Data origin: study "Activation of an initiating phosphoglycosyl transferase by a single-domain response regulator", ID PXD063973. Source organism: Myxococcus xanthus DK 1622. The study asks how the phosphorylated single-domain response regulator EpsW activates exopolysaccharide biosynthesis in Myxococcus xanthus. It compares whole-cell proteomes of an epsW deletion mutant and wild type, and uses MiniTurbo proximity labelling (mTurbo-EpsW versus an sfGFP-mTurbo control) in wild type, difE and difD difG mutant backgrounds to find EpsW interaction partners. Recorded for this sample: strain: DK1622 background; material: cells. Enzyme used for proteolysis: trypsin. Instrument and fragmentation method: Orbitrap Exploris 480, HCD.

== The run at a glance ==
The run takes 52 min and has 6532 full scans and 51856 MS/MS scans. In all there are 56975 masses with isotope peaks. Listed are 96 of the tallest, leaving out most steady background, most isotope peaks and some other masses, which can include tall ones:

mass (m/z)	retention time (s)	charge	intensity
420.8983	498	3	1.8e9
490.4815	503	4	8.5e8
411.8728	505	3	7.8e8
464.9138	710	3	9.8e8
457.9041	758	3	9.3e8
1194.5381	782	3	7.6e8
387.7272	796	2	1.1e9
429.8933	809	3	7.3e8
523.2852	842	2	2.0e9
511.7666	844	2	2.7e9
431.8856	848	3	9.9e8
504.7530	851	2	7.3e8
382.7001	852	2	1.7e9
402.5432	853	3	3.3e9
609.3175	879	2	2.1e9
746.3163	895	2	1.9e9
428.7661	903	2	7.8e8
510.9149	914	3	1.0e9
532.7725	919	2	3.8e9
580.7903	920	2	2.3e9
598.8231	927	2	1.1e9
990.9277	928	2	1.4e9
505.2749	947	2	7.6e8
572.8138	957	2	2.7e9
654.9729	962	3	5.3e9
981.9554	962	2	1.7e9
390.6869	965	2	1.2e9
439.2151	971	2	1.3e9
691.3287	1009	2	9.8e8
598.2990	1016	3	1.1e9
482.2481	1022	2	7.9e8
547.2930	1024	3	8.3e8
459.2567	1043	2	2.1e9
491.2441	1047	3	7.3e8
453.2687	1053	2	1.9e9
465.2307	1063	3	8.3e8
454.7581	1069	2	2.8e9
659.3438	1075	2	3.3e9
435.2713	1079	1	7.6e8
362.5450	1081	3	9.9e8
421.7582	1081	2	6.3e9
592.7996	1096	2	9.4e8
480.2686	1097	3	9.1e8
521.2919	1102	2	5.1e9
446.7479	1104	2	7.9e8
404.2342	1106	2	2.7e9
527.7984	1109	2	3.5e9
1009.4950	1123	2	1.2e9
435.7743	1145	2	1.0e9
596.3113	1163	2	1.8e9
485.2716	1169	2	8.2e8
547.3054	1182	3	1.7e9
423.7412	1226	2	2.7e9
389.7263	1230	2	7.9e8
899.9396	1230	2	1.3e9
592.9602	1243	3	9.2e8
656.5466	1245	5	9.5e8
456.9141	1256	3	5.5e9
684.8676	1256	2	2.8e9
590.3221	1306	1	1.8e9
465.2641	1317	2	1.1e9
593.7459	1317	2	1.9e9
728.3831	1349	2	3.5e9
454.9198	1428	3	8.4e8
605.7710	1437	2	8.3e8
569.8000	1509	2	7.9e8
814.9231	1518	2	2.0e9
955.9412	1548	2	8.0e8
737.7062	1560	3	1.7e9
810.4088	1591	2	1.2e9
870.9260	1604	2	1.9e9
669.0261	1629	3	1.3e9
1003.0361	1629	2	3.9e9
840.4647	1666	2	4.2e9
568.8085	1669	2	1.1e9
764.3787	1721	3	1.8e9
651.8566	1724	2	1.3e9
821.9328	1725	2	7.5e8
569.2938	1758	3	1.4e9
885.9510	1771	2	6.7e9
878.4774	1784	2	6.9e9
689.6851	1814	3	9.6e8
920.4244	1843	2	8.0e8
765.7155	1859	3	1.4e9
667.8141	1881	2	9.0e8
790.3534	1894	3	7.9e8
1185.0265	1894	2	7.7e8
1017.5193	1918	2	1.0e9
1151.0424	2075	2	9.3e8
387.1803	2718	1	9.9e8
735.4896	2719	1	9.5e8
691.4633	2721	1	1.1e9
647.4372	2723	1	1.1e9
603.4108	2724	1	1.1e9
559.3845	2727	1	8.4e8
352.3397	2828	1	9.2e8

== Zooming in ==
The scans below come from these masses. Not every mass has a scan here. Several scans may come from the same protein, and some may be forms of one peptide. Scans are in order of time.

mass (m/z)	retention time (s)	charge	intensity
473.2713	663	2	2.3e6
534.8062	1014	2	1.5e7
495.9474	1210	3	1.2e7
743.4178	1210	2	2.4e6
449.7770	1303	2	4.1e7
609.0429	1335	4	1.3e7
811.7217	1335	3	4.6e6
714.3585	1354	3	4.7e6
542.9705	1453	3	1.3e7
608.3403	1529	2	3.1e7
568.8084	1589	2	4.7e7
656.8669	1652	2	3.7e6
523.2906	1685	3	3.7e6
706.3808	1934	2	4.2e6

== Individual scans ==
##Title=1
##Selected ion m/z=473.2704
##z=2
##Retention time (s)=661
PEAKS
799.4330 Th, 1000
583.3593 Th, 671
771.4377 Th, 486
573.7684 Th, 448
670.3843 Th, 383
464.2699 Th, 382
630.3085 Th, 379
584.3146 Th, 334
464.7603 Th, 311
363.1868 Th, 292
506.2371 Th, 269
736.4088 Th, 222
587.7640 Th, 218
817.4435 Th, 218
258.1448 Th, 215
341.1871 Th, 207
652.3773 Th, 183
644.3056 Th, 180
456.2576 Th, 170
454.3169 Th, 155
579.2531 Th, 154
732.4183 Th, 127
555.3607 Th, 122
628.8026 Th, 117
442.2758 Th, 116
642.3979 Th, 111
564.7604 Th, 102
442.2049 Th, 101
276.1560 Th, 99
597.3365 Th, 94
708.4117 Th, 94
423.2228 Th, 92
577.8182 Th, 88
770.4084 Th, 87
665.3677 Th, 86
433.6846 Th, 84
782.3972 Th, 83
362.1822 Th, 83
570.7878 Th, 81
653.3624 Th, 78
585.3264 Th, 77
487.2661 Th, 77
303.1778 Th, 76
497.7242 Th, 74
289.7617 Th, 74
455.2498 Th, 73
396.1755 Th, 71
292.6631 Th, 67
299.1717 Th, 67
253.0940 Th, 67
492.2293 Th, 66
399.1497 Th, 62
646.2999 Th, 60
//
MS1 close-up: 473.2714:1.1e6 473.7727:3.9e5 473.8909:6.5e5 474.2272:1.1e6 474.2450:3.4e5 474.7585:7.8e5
Hits:
1. RLALESEK, probability 90%
Ions assigned: {"y2-H2O": 258.1448, "y2": 276.1560, "y3": 363.1868, "b4": 454.3169, "precursor-H2O^2": 464.2699, "precursor-NH3^2": 464.7603, "y4": 492.2293, "a5": 555.3607, "b5": 583.3593, "a6": 642.3979, "b6-H2O": 652.3773, "b6-NH3": 653.3624, "b6": 670.3843, "y7-H2O": 771.4377, "b7-NH3": 782.3972, "b7": 799.4330}

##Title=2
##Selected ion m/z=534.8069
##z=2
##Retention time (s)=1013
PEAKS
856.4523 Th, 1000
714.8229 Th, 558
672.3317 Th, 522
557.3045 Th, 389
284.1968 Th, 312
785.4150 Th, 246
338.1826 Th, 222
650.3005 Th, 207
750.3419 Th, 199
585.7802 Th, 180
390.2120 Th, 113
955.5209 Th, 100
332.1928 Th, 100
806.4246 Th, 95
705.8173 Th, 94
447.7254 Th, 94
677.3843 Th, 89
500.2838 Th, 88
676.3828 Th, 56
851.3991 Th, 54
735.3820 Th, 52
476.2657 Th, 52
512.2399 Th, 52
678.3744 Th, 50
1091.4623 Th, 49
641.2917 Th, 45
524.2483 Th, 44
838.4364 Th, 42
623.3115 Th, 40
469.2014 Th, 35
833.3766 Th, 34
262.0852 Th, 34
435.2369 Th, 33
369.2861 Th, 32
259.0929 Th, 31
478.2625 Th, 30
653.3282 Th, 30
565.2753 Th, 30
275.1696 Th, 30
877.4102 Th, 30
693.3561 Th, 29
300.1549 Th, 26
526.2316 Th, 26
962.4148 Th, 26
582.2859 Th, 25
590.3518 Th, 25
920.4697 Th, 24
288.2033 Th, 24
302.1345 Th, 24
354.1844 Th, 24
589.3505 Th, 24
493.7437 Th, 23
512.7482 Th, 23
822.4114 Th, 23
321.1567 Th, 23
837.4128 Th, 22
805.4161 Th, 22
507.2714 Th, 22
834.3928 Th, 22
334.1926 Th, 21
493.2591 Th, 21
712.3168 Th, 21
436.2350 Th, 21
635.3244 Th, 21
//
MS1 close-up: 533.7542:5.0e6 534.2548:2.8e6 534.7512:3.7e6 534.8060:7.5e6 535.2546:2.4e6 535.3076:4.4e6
Hits:
1. IVAIDGPAGAGK, probability 99%
Ions assigned: {"y3": 275.1696, "b3": 284.1968, "int(AID)": 300.1549, "y4": 332.1928, "y11^2": 478.2625, "y6": 500.2838, "y7": 557.3045, "y8": 672.3317, "y9": 785.4150, "y10-H2O": 838.4364, "y10": 856.4523, "y11": 955.5209}

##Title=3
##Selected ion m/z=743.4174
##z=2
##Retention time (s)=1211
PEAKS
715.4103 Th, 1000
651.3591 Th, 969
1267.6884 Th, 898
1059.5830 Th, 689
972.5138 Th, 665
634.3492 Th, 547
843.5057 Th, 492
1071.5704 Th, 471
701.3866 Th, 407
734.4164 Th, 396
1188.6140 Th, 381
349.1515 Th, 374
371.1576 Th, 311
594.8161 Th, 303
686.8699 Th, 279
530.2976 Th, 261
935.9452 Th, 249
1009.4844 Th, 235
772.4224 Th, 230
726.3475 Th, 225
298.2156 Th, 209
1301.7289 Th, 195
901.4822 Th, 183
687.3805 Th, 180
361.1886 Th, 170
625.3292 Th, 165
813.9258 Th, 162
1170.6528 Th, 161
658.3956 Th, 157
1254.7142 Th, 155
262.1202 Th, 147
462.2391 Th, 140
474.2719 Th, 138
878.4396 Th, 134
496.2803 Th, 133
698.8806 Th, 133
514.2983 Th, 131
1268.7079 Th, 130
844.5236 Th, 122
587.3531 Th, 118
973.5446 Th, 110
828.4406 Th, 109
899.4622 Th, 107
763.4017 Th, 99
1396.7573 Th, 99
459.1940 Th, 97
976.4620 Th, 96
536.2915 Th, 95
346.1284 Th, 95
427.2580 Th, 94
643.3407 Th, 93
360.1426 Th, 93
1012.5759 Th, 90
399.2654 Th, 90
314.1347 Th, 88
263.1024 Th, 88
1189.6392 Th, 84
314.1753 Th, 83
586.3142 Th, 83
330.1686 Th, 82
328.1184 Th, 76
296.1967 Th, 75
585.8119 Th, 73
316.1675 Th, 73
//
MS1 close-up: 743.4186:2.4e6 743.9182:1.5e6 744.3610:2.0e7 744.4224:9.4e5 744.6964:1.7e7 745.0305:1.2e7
Hits:
1. LALESEKGAILEGR, probability 99%
Ions assigned: {"b3": 298.2156, "int(ALE)": 314.1753, "int(ESE-H2O)": 328.1184, "int(LES)": 330.1686, "int(ESE)": 346.1284, "y3": 361.1886, "a4": 399.2654, "b4": 427.2580, "y4": 474.2719, "b5-H2O": 496.2803, "b5": 514.2983, "y10^2": 530.2976, "y11-H2O^2": 585.8119, "y11-NH3^2": 586.3142, "y5": 587.3531, "y11^2": 594.8161, "b6-H2O": 625.3292, "b6": 643.3407, "y12^2": 651.3591, "y6": 658.3956, "y13^2": 686.8699, "y7": 715.4103, "precursor-H2O^2": 734.4164, "b8": 828.4406, "y8": 843.5057, "b10": 1012.5759, "y10": 1059.5830, "y11": 1188.6140, "b12": 1254.7142, "y12": 1301.7289}

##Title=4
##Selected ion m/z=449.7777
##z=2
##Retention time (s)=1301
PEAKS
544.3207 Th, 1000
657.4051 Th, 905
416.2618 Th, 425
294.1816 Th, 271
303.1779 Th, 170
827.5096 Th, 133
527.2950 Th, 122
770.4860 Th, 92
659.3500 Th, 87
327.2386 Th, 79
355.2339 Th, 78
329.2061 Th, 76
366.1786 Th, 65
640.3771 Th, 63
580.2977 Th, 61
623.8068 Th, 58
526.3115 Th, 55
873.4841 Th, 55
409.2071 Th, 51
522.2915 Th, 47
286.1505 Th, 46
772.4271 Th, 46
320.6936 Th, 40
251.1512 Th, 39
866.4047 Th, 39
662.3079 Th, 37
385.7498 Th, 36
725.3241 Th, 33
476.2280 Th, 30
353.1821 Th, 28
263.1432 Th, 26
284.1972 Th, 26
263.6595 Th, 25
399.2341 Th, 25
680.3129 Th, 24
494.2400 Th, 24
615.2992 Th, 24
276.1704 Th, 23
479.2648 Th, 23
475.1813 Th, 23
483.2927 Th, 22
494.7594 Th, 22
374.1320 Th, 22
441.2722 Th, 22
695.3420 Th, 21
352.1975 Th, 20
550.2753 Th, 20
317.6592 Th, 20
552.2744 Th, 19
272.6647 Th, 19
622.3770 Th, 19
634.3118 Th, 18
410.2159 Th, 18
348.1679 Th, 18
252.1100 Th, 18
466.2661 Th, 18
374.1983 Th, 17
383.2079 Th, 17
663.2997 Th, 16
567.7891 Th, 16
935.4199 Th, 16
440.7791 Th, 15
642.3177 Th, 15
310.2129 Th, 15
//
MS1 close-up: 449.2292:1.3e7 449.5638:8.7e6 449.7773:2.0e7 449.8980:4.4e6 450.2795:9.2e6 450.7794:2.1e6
Hits:
1. AGLLQLQR, probability 99%
Ions assigned: {"y4^2": 272.6647, "int(GLL)": 284.1972, "y2-NH3": 286.1505, "y2": 303.1779, "y5-NH3^2": 320.6936, "a4": 327.2386, "y5^2": 329.2061, "b4": 355.2339, "y6^2": 385.7498, "y3-NH3": 399.2341, "y3": 416.2618, "b5-NH3": 466.2661, "b5": 483.2927, "y4-H2O": 526.3115, "y4-NH3": 527.2950, "y4": 544.3207, "y5-NH3": 640.3771, "y5": 657.4051, "y6": 770.4860, "y7": 827.5096}
Likely co-fragmented peptide: VSGNDTLHLDFK, charge 3, m/z 449.23; its peaks: y2 294.1816, y3 409.2071, y4 522.2915, y5 659.3500, y7 873.4841

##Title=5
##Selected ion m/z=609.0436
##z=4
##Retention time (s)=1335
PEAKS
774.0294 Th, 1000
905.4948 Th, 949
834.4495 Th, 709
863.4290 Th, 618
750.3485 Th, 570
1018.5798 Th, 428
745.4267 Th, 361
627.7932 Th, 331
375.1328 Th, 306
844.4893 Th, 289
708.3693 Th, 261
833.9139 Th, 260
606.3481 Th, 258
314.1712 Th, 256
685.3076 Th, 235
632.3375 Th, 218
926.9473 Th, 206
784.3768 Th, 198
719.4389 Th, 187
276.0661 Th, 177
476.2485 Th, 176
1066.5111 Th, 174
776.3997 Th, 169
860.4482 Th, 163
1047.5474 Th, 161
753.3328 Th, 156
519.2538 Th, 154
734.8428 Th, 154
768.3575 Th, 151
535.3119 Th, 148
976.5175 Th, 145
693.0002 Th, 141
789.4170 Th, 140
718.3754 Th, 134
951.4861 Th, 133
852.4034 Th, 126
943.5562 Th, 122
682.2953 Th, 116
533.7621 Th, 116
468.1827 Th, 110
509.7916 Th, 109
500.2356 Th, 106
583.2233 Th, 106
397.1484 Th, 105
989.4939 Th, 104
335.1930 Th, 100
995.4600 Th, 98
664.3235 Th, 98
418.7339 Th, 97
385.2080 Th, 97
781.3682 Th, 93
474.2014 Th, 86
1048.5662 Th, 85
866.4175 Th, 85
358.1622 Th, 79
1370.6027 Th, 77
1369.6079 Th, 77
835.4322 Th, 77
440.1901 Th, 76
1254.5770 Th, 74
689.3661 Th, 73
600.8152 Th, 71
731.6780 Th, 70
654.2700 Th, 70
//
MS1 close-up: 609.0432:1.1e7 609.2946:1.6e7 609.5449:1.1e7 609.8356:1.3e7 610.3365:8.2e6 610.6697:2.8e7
Hits:
1. IAGDSHWVVVDGMDDKGNYQVK, probability 99%
Ions assigned: {"int(GDSH)": 397.1484, "y7^2": 418.7339, "y8^2": 476.2485, "y9^2": 533.7621, "y11^2": 627.7932, "y12^2": 685.3076, "y18^3": 693.0002, "y6": 708.3693, "y13^2": 734.8428, "y20^3": 750.3485, "y21^3": 774.0294, "y14^2": 784.3768, "y15^2": 833.9139, "b8": 866.4175, "y16^2": 926.9473, "y8": 951.4861, "y9": 1066.5111, "y11": 1254.5770, "y12": 1369.6079, "y12 M+1": 1370.6027}
Likely co-fragmented peptide: AEIADLATVTSK, charge 2, m/z 609.83; its peaks: b3 314.1712, y3 335.1930, b4 385.2080, b5 500.2356, y5 535.3119, y6 606.3481, y9 905.4948, y10 1018.5798

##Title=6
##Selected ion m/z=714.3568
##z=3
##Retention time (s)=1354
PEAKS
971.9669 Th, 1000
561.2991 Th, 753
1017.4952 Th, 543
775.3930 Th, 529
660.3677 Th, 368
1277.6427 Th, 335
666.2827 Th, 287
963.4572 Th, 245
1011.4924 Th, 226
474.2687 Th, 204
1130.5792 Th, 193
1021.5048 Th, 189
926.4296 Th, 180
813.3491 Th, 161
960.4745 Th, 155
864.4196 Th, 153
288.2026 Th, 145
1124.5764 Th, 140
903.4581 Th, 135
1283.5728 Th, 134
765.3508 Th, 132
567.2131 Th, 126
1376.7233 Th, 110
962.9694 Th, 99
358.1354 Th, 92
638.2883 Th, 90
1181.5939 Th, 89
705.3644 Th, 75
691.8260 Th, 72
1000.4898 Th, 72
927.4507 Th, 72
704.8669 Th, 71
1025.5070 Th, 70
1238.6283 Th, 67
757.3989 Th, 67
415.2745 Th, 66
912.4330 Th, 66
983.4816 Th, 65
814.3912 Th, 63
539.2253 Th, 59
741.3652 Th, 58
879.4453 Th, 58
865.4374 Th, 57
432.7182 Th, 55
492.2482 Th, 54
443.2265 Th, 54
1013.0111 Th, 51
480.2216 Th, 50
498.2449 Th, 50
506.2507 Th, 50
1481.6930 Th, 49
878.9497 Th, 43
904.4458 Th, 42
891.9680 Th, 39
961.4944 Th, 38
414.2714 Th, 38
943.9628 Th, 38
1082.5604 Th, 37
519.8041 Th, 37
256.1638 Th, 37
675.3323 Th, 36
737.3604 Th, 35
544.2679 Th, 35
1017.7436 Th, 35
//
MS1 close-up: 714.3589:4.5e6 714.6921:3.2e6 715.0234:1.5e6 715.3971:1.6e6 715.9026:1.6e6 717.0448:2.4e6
Hits:
1. VVGEENHVFLGGQDVSGEIR, probability 99%
Ions assigned: {"b3": 256.1638, "y2": 288.2026, "int(GGQD)": 358.1354, "b8^2": 432.7182, "y8-H2O^2": 443.2265, "y4": 474.2687, "int(ENHV)": 480.2216, "int(NHVF)": 498.2449, "b9^2": 506.2507, "y5-NH3": 544.2679, "y5": 561.2991, "y6": 660.3677, "b13-NH3^2": 675.3323, "a7": 737.3604, "b14^2": 741.3652, "y14^2": 757.3989, "b7": 765.3508, "y7": 775.3930, "b8": 864.4196, "y16^2": 878.9497, "y16^2 M+1": 879.4453, "y8": 903.4581, "b18^2": 927.4507, "y9": 960.4745, "y18-H2O^2": 962.9694, "y18-NH3^2": 963.4572, "y18^2": 971.9669, "b9": 1011.4924, "y10": 1017.4952, "y19^2": 1021.5048, "b10": 1124.5764, "y11": 1130.5792, "b11": 1181.5939, "b12": 1238.6283, "y12": 1277.6427, "y13": 1376.7233, "b14": 1481.6930}

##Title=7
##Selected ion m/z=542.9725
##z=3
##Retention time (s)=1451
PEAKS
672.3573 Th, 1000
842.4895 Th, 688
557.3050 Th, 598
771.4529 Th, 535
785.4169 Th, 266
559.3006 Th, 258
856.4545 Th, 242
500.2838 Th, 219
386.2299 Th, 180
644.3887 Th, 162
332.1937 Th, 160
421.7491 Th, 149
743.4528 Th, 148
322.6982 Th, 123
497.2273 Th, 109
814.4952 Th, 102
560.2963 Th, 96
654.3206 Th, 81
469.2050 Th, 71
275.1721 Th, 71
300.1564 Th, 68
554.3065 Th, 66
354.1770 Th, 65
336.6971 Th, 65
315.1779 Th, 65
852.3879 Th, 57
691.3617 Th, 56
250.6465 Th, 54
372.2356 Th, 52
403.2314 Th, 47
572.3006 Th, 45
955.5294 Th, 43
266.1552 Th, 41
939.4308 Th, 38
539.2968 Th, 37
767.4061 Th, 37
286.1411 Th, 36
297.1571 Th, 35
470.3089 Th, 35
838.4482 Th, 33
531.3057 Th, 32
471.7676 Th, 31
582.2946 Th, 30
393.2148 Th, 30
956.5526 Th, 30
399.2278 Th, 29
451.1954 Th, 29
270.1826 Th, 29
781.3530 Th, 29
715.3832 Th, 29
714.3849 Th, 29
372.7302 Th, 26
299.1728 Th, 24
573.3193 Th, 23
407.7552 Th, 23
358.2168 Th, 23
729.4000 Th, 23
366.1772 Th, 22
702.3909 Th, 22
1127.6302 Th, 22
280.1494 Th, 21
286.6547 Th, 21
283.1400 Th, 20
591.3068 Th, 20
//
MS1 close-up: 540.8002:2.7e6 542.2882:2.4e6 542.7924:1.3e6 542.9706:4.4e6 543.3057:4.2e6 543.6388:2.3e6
Relative to scan 2, the neutral mass is about 558.30 Da heavier. Shared peaks include that scan's y3, y4, y6, y7, y9, y10 and y11. Moved by the same mass: scan 2's b3 to 842.4895 (b8 here).
Hits:
1. SARPFIVAIDGPAGAGK, probability 99%
Ions assigned: {"y6^2": 250.6465, "y3": 275.1721, "int(GPAG)": 283.1400, "int(IDG)": 286.1411, "int(PAGA)": 297.1571, "int(AID)": 300.1564, "b3": 315.1779, "y4": 332.1937, "b6^2": 336.6971, "int(PAGAG)": 354.1770, "b7^2": 386.2299, "y9^2": 393.2148, "int(VAID)": 399.2278, "y5": 403.2314, "b8^2": 421.7491, "y6": 500.2838, "a5": 531.3057, "y7": 557.3050, "b5": 559.3006, "y8-H2O": 654.3206, "a7": 743.4528, "y9-H2O": 767.4061, "b7": 771.4529, "y9": 785.4169, "a8": 814.4952, "y10-H2O": 838.4482, "b8": 842.4895, "y10": 856.4545, "y11": 955.5294, "b11": 1127.6302}

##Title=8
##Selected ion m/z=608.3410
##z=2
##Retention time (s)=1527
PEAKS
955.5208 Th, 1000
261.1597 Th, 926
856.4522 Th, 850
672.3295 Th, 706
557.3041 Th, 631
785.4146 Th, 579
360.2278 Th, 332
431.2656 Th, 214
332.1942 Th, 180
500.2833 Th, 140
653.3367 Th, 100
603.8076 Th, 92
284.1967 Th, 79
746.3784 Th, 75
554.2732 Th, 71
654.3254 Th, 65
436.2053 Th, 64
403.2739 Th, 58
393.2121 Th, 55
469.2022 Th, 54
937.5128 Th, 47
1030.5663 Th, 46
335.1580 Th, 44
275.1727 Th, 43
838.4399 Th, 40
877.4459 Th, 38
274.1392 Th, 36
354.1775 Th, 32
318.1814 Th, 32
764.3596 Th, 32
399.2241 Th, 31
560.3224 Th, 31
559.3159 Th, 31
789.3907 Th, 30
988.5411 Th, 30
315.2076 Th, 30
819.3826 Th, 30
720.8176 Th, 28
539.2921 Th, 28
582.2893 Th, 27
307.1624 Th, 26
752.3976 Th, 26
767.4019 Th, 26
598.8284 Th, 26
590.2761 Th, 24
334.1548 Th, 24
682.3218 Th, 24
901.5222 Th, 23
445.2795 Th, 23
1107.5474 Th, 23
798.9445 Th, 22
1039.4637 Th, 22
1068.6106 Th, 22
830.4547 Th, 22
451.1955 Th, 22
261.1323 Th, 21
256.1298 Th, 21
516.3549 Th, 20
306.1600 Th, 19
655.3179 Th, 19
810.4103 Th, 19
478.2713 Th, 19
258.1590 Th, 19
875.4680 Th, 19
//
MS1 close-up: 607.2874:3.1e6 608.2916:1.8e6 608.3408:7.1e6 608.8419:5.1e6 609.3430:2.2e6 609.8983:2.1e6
Relative to scan 2, the neutral mass is about 147.07 Da heavier. The peaks in common include that scan's y3, y4, y6, y7, y8, y9, y10 and y11. Moved by the same mass: scan 2's b3 to 431.2656 (b4 here).
Hits:
1. FIVAIDGPAGAGK, probability 99%
Ions assigned: {"b2": 261.1597, "y3": 275.1727, "int(IVA)": 284.1967, "y4": 332.1942, "int(PAGAG)": 354.1775, "b3": 360.2278, "y9^2": 393.2121, "int(VAID)": 399.2241, "a4": 403.2739, "b4": 431.2656, "y6": 500.2833, "y7": 557.3041, "y8-H2O": 654.3254, "y8": 672.3295, "y9-H2O": 767.4019, "y9": 785.4146, "y10-H2O": 838.4399, "y10": 856.4522, "y11-H2O": 937.5128, "y11": 955.5208, "y12": 1068.6106}

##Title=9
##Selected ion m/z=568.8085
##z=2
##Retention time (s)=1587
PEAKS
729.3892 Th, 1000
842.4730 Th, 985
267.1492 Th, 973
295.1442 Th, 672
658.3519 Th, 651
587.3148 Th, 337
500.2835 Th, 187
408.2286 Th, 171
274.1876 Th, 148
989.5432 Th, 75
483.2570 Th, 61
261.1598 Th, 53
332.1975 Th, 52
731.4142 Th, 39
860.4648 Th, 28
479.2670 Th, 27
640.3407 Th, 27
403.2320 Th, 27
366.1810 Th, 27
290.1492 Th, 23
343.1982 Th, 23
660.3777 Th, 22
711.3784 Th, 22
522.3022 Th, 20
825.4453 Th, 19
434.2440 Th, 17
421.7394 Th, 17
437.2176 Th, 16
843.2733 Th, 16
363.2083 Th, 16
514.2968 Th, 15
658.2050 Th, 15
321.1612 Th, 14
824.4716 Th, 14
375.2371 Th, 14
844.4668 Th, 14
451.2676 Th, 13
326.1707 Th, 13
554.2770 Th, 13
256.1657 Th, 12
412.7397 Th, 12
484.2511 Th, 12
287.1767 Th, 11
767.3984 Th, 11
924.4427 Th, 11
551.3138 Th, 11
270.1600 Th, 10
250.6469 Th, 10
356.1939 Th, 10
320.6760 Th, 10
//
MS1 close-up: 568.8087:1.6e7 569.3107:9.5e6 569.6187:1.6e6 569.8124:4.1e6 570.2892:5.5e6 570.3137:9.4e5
Hits:
1. FFLAASPEVR, probability 99%
Ions assigned: {"int(LAA)": 256.1657, "int(FL)": 261.1598, "a2": 267.1492, "y2": 274.1876, "b2": 295.1442, "y6-H2O^2": 320.6760, "int(PEV)": 326.1707, "int(FLA)": 332.1975, "int(LAAS)": 343.1982, "y7-H2O^2": 356.1939, "y3": 403.2320, "b3": 408.2286, "y8-H2O^2": 412.7397, "y8^2": 421.7394, "a4": 451.2676, "b4": 479.2670, "y4-NH3": 483.2570, "y4": 500.2835, "y5": 587.3148, "y6-H2O": 640.3407, "y6": 658.3519, "y7-H2O": 711.3784, "y7": 729.3892, "y8-NH3": 825.4453, "y8": 842.4730, "y9": 989.5432}

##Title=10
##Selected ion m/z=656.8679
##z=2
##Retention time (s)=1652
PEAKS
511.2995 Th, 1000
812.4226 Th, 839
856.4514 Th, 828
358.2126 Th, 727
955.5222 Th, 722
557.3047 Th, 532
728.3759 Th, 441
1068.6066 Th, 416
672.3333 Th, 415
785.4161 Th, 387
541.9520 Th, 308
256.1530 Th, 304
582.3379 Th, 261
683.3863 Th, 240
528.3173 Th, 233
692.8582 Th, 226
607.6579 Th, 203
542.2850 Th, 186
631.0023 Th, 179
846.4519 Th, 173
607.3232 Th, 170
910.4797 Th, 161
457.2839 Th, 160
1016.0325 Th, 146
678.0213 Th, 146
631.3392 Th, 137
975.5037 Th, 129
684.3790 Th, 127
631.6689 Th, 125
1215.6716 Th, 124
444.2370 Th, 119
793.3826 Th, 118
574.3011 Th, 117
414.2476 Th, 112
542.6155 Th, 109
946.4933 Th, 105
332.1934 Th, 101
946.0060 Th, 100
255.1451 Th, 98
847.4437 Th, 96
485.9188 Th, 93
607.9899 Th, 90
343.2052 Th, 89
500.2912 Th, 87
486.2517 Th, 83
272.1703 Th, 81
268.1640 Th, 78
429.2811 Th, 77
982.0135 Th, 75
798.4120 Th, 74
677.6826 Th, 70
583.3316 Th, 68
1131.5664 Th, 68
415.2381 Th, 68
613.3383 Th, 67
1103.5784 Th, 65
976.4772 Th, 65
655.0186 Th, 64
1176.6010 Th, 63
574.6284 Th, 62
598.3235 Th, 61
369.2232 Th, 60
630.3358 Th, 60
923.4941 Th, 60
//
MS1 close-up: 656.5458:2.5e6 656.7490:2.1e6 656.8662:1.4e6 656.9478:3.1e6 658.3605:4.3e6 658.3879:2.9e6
Relative to scan 8, the neutral mass is about 97.05 Da heavier. Recurring here: that scan's y4, y7, y8, y9, y10, y11 and y12. Moved by the same mass: that scan's b2 to 358.2126 (b3 here), b3 to 457.2839 (b4 here), b4 to 528.3173 (b5 here).
Hits:
1. PFIVAIDGPAGAGK, probability 99%
Ions assigned: {"y4": 332.1934, "b3": 358.2126, "b4": 457.2839, "b5": 528.3173, "y7": 557.3047, "y8": 672.3333, "y9": 785.4161, "y10": 856.4514, "y11": 955.5222, "y12": 1068.6066, "y13": 1215.6716}

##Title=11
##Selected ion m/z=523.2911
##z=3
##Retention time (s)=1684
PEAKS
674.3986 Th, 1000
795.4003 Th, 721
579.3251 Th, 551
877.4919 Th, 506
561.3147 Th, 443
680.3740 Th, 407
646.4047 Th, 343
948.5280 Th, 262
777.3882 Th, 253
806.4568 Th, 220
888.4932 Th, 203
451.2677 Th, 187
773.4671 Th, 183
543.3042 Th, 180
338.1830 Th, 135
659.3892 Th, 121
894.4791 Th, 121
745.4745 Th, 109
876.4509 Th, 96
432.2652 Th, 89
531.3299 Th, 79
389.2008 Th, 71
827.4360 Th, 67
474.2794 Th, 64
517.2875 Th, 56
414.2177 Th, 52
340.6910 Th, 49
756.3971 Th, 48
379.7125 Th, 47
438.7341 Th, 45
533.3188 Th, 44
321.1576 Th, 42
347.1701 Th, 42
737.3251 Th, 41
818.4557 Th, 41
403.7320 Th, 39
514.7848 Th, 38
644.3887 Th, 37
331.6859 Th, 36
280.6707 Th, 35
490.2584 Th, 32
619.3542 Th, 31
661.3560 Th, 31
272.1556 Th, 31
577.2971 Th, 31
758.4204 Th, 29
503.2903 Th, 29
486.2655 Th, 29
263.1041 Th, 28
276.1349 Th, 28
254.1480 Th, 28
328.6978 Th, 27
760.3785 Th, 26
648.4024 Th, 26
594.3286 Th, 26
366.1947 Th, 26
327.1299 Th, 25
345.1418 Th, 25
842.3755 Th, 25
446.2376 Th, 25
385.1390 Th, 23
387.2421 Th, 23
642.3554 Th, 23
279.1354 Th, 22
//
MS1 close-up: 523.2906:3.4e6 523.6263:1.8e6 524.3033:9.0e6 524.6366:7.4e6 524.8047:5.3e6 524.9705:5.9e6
Hits:
1. RLGFSLVDTGAIYR, probability 99%
Ions assigned: {"b5-H2O^2": 272.1556, "y2-NH3": 321.1576, "b6-H2O^2": 328.6978, "y6-H2O^2": 331.6859, "y2": 338.1830, "y6^2": 340.6910, "int(DTGA)": 345.1418, "y7-H2O^2": 389.2008, "y8-H2O^2": 438.7341, "y3": 451.2677, "b4": 474.2794, "b9-H2O^2": 486.2655, "b10-H2O^2": 514.7848, "precursor-H2O^3": 517.2875, "a5": 533.3188, "b5-H2O": 543.3042, "b5": 561.3147, "y5": 579.3251, "a6": 646.4047, "b6": 674.3986, "y6": 680.3740, "a7": 745.4745, "b7": 773.4671, "y7-H2O": 777.3882, "y7": 795.4003, "y8-H2O": 876.4509, "b8": 888.4932}

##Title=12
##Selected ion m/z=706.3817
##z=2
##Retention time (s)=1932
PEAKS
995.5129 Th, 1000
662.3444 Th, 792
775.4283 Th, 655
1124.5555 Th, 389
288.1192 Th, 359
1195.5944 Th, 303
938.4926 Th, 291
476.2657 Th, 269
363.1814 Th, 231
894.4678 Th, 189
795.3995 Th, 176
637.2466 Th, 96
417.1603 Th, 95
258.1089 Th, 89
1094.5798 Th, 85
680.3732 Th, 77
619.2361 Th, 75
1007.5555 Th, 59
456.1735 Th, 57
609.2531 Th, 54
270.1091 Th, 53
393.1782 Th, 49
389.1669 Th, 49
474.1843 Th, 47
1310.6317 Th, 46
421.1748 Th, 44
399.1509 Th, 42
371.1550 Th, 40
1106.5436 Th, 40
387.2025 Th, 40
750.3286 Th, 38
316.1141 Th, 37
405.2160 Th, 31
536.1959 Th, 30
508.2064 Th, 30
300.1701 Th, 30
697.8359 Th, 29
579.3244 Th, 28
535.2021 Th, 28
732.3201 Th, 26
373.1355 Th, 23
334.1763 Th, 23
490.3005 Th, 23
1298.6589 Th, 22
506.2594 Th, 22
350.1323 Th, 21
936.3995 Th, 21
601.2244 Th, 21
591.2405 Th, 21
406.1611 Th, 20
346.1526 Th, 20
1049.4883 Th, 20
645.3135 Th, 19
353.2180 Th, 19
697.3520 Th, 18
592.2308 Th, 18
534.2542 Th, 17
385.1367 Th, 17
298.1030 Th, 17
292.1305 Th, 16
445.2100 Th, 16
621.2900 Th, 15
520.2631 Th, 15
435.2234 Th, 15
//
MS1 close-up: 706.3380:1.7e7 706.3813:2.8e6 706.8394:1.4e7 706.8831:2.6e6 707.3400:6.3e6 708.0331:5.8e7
Compared with scan 11, this peptide measures about 156.10 Da lighter. The peaks in common include that scan's y5, y6 and y7. Shifted by that mass: scan 11's b5 to 405.2160 (b4 here).
Hits:
1. LGFSLVDTGAIYR, probability 90%
Ions assigned: {"b3-H2O": 300.1701, "b4-H2O": 387.2025, "b4": 405.2160, "y5": 579.3244, "y6": 680.3732, "y7": 795.3995, "y8": 894.4678, "y9": 1007.5555, "y10": 1094.5798, "y12": 1298.6589}
Likely co-fragmented peptide: TDAEGYIWLMGR, charge 2, m/z 706.34; its peaks: b3 288.1192, y3 363.1814, b4 417.1603, b5 474.1843, y4 476.2657, b6 637.2466, y5 662.3444, b7 750.3286, y6 775.4283, y7 938.4926, y8 995.5129, b9 1049.4883, y9 1124.5555, y10 1195.5944

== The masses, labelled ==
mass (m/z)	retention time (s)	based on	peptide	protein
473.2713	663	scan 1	RLALESEK	cmk
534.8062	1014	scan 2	IVAIDGPAGAGK	cmk
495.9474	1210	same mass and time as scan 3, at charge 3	LALESEKGAILEGR	cmk
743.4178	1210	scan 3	LALESEKGAILEGR	cmk
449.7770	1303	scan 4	AGLLQLQR	cmk
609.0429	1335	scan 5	IAGDSHWVVVDGMDDKGNYQVK	Peptidase C39 domain-containing protein (Q1DG25)
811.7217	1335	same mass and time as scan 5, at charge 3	IAGDSHWVVVDGMDDKGNYQVK	Peptidase C39 domain-containing protein (Q1DG25)
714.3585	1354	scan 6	VVGEENHVFLGGQDVSGEIR	cmk
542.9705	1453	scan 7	SARPFIVAIDGPAGAGK	cmk
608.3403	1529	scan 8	FIVAIDGPAGAGK	cmk
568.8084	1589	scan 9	FFLAASPEVR	cmk
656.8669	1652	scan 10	PFIVAIDGPAGAGK	cmk
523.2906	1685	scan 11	RLGFSLVDTGAIYR	cmk
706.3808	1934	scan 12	LGFSLVDTGAIYR	cmk

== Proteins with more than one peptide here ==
- Scans 1, 2, 3, 4, 6, 7, 8, 9, 10, 11 and 12: 11 peptides of Cytidylate kinase (cmk, Q1D557). These scans cover residues 2-18, 28-41, 73-92, 111-133 and 147-156 of its 230 residues.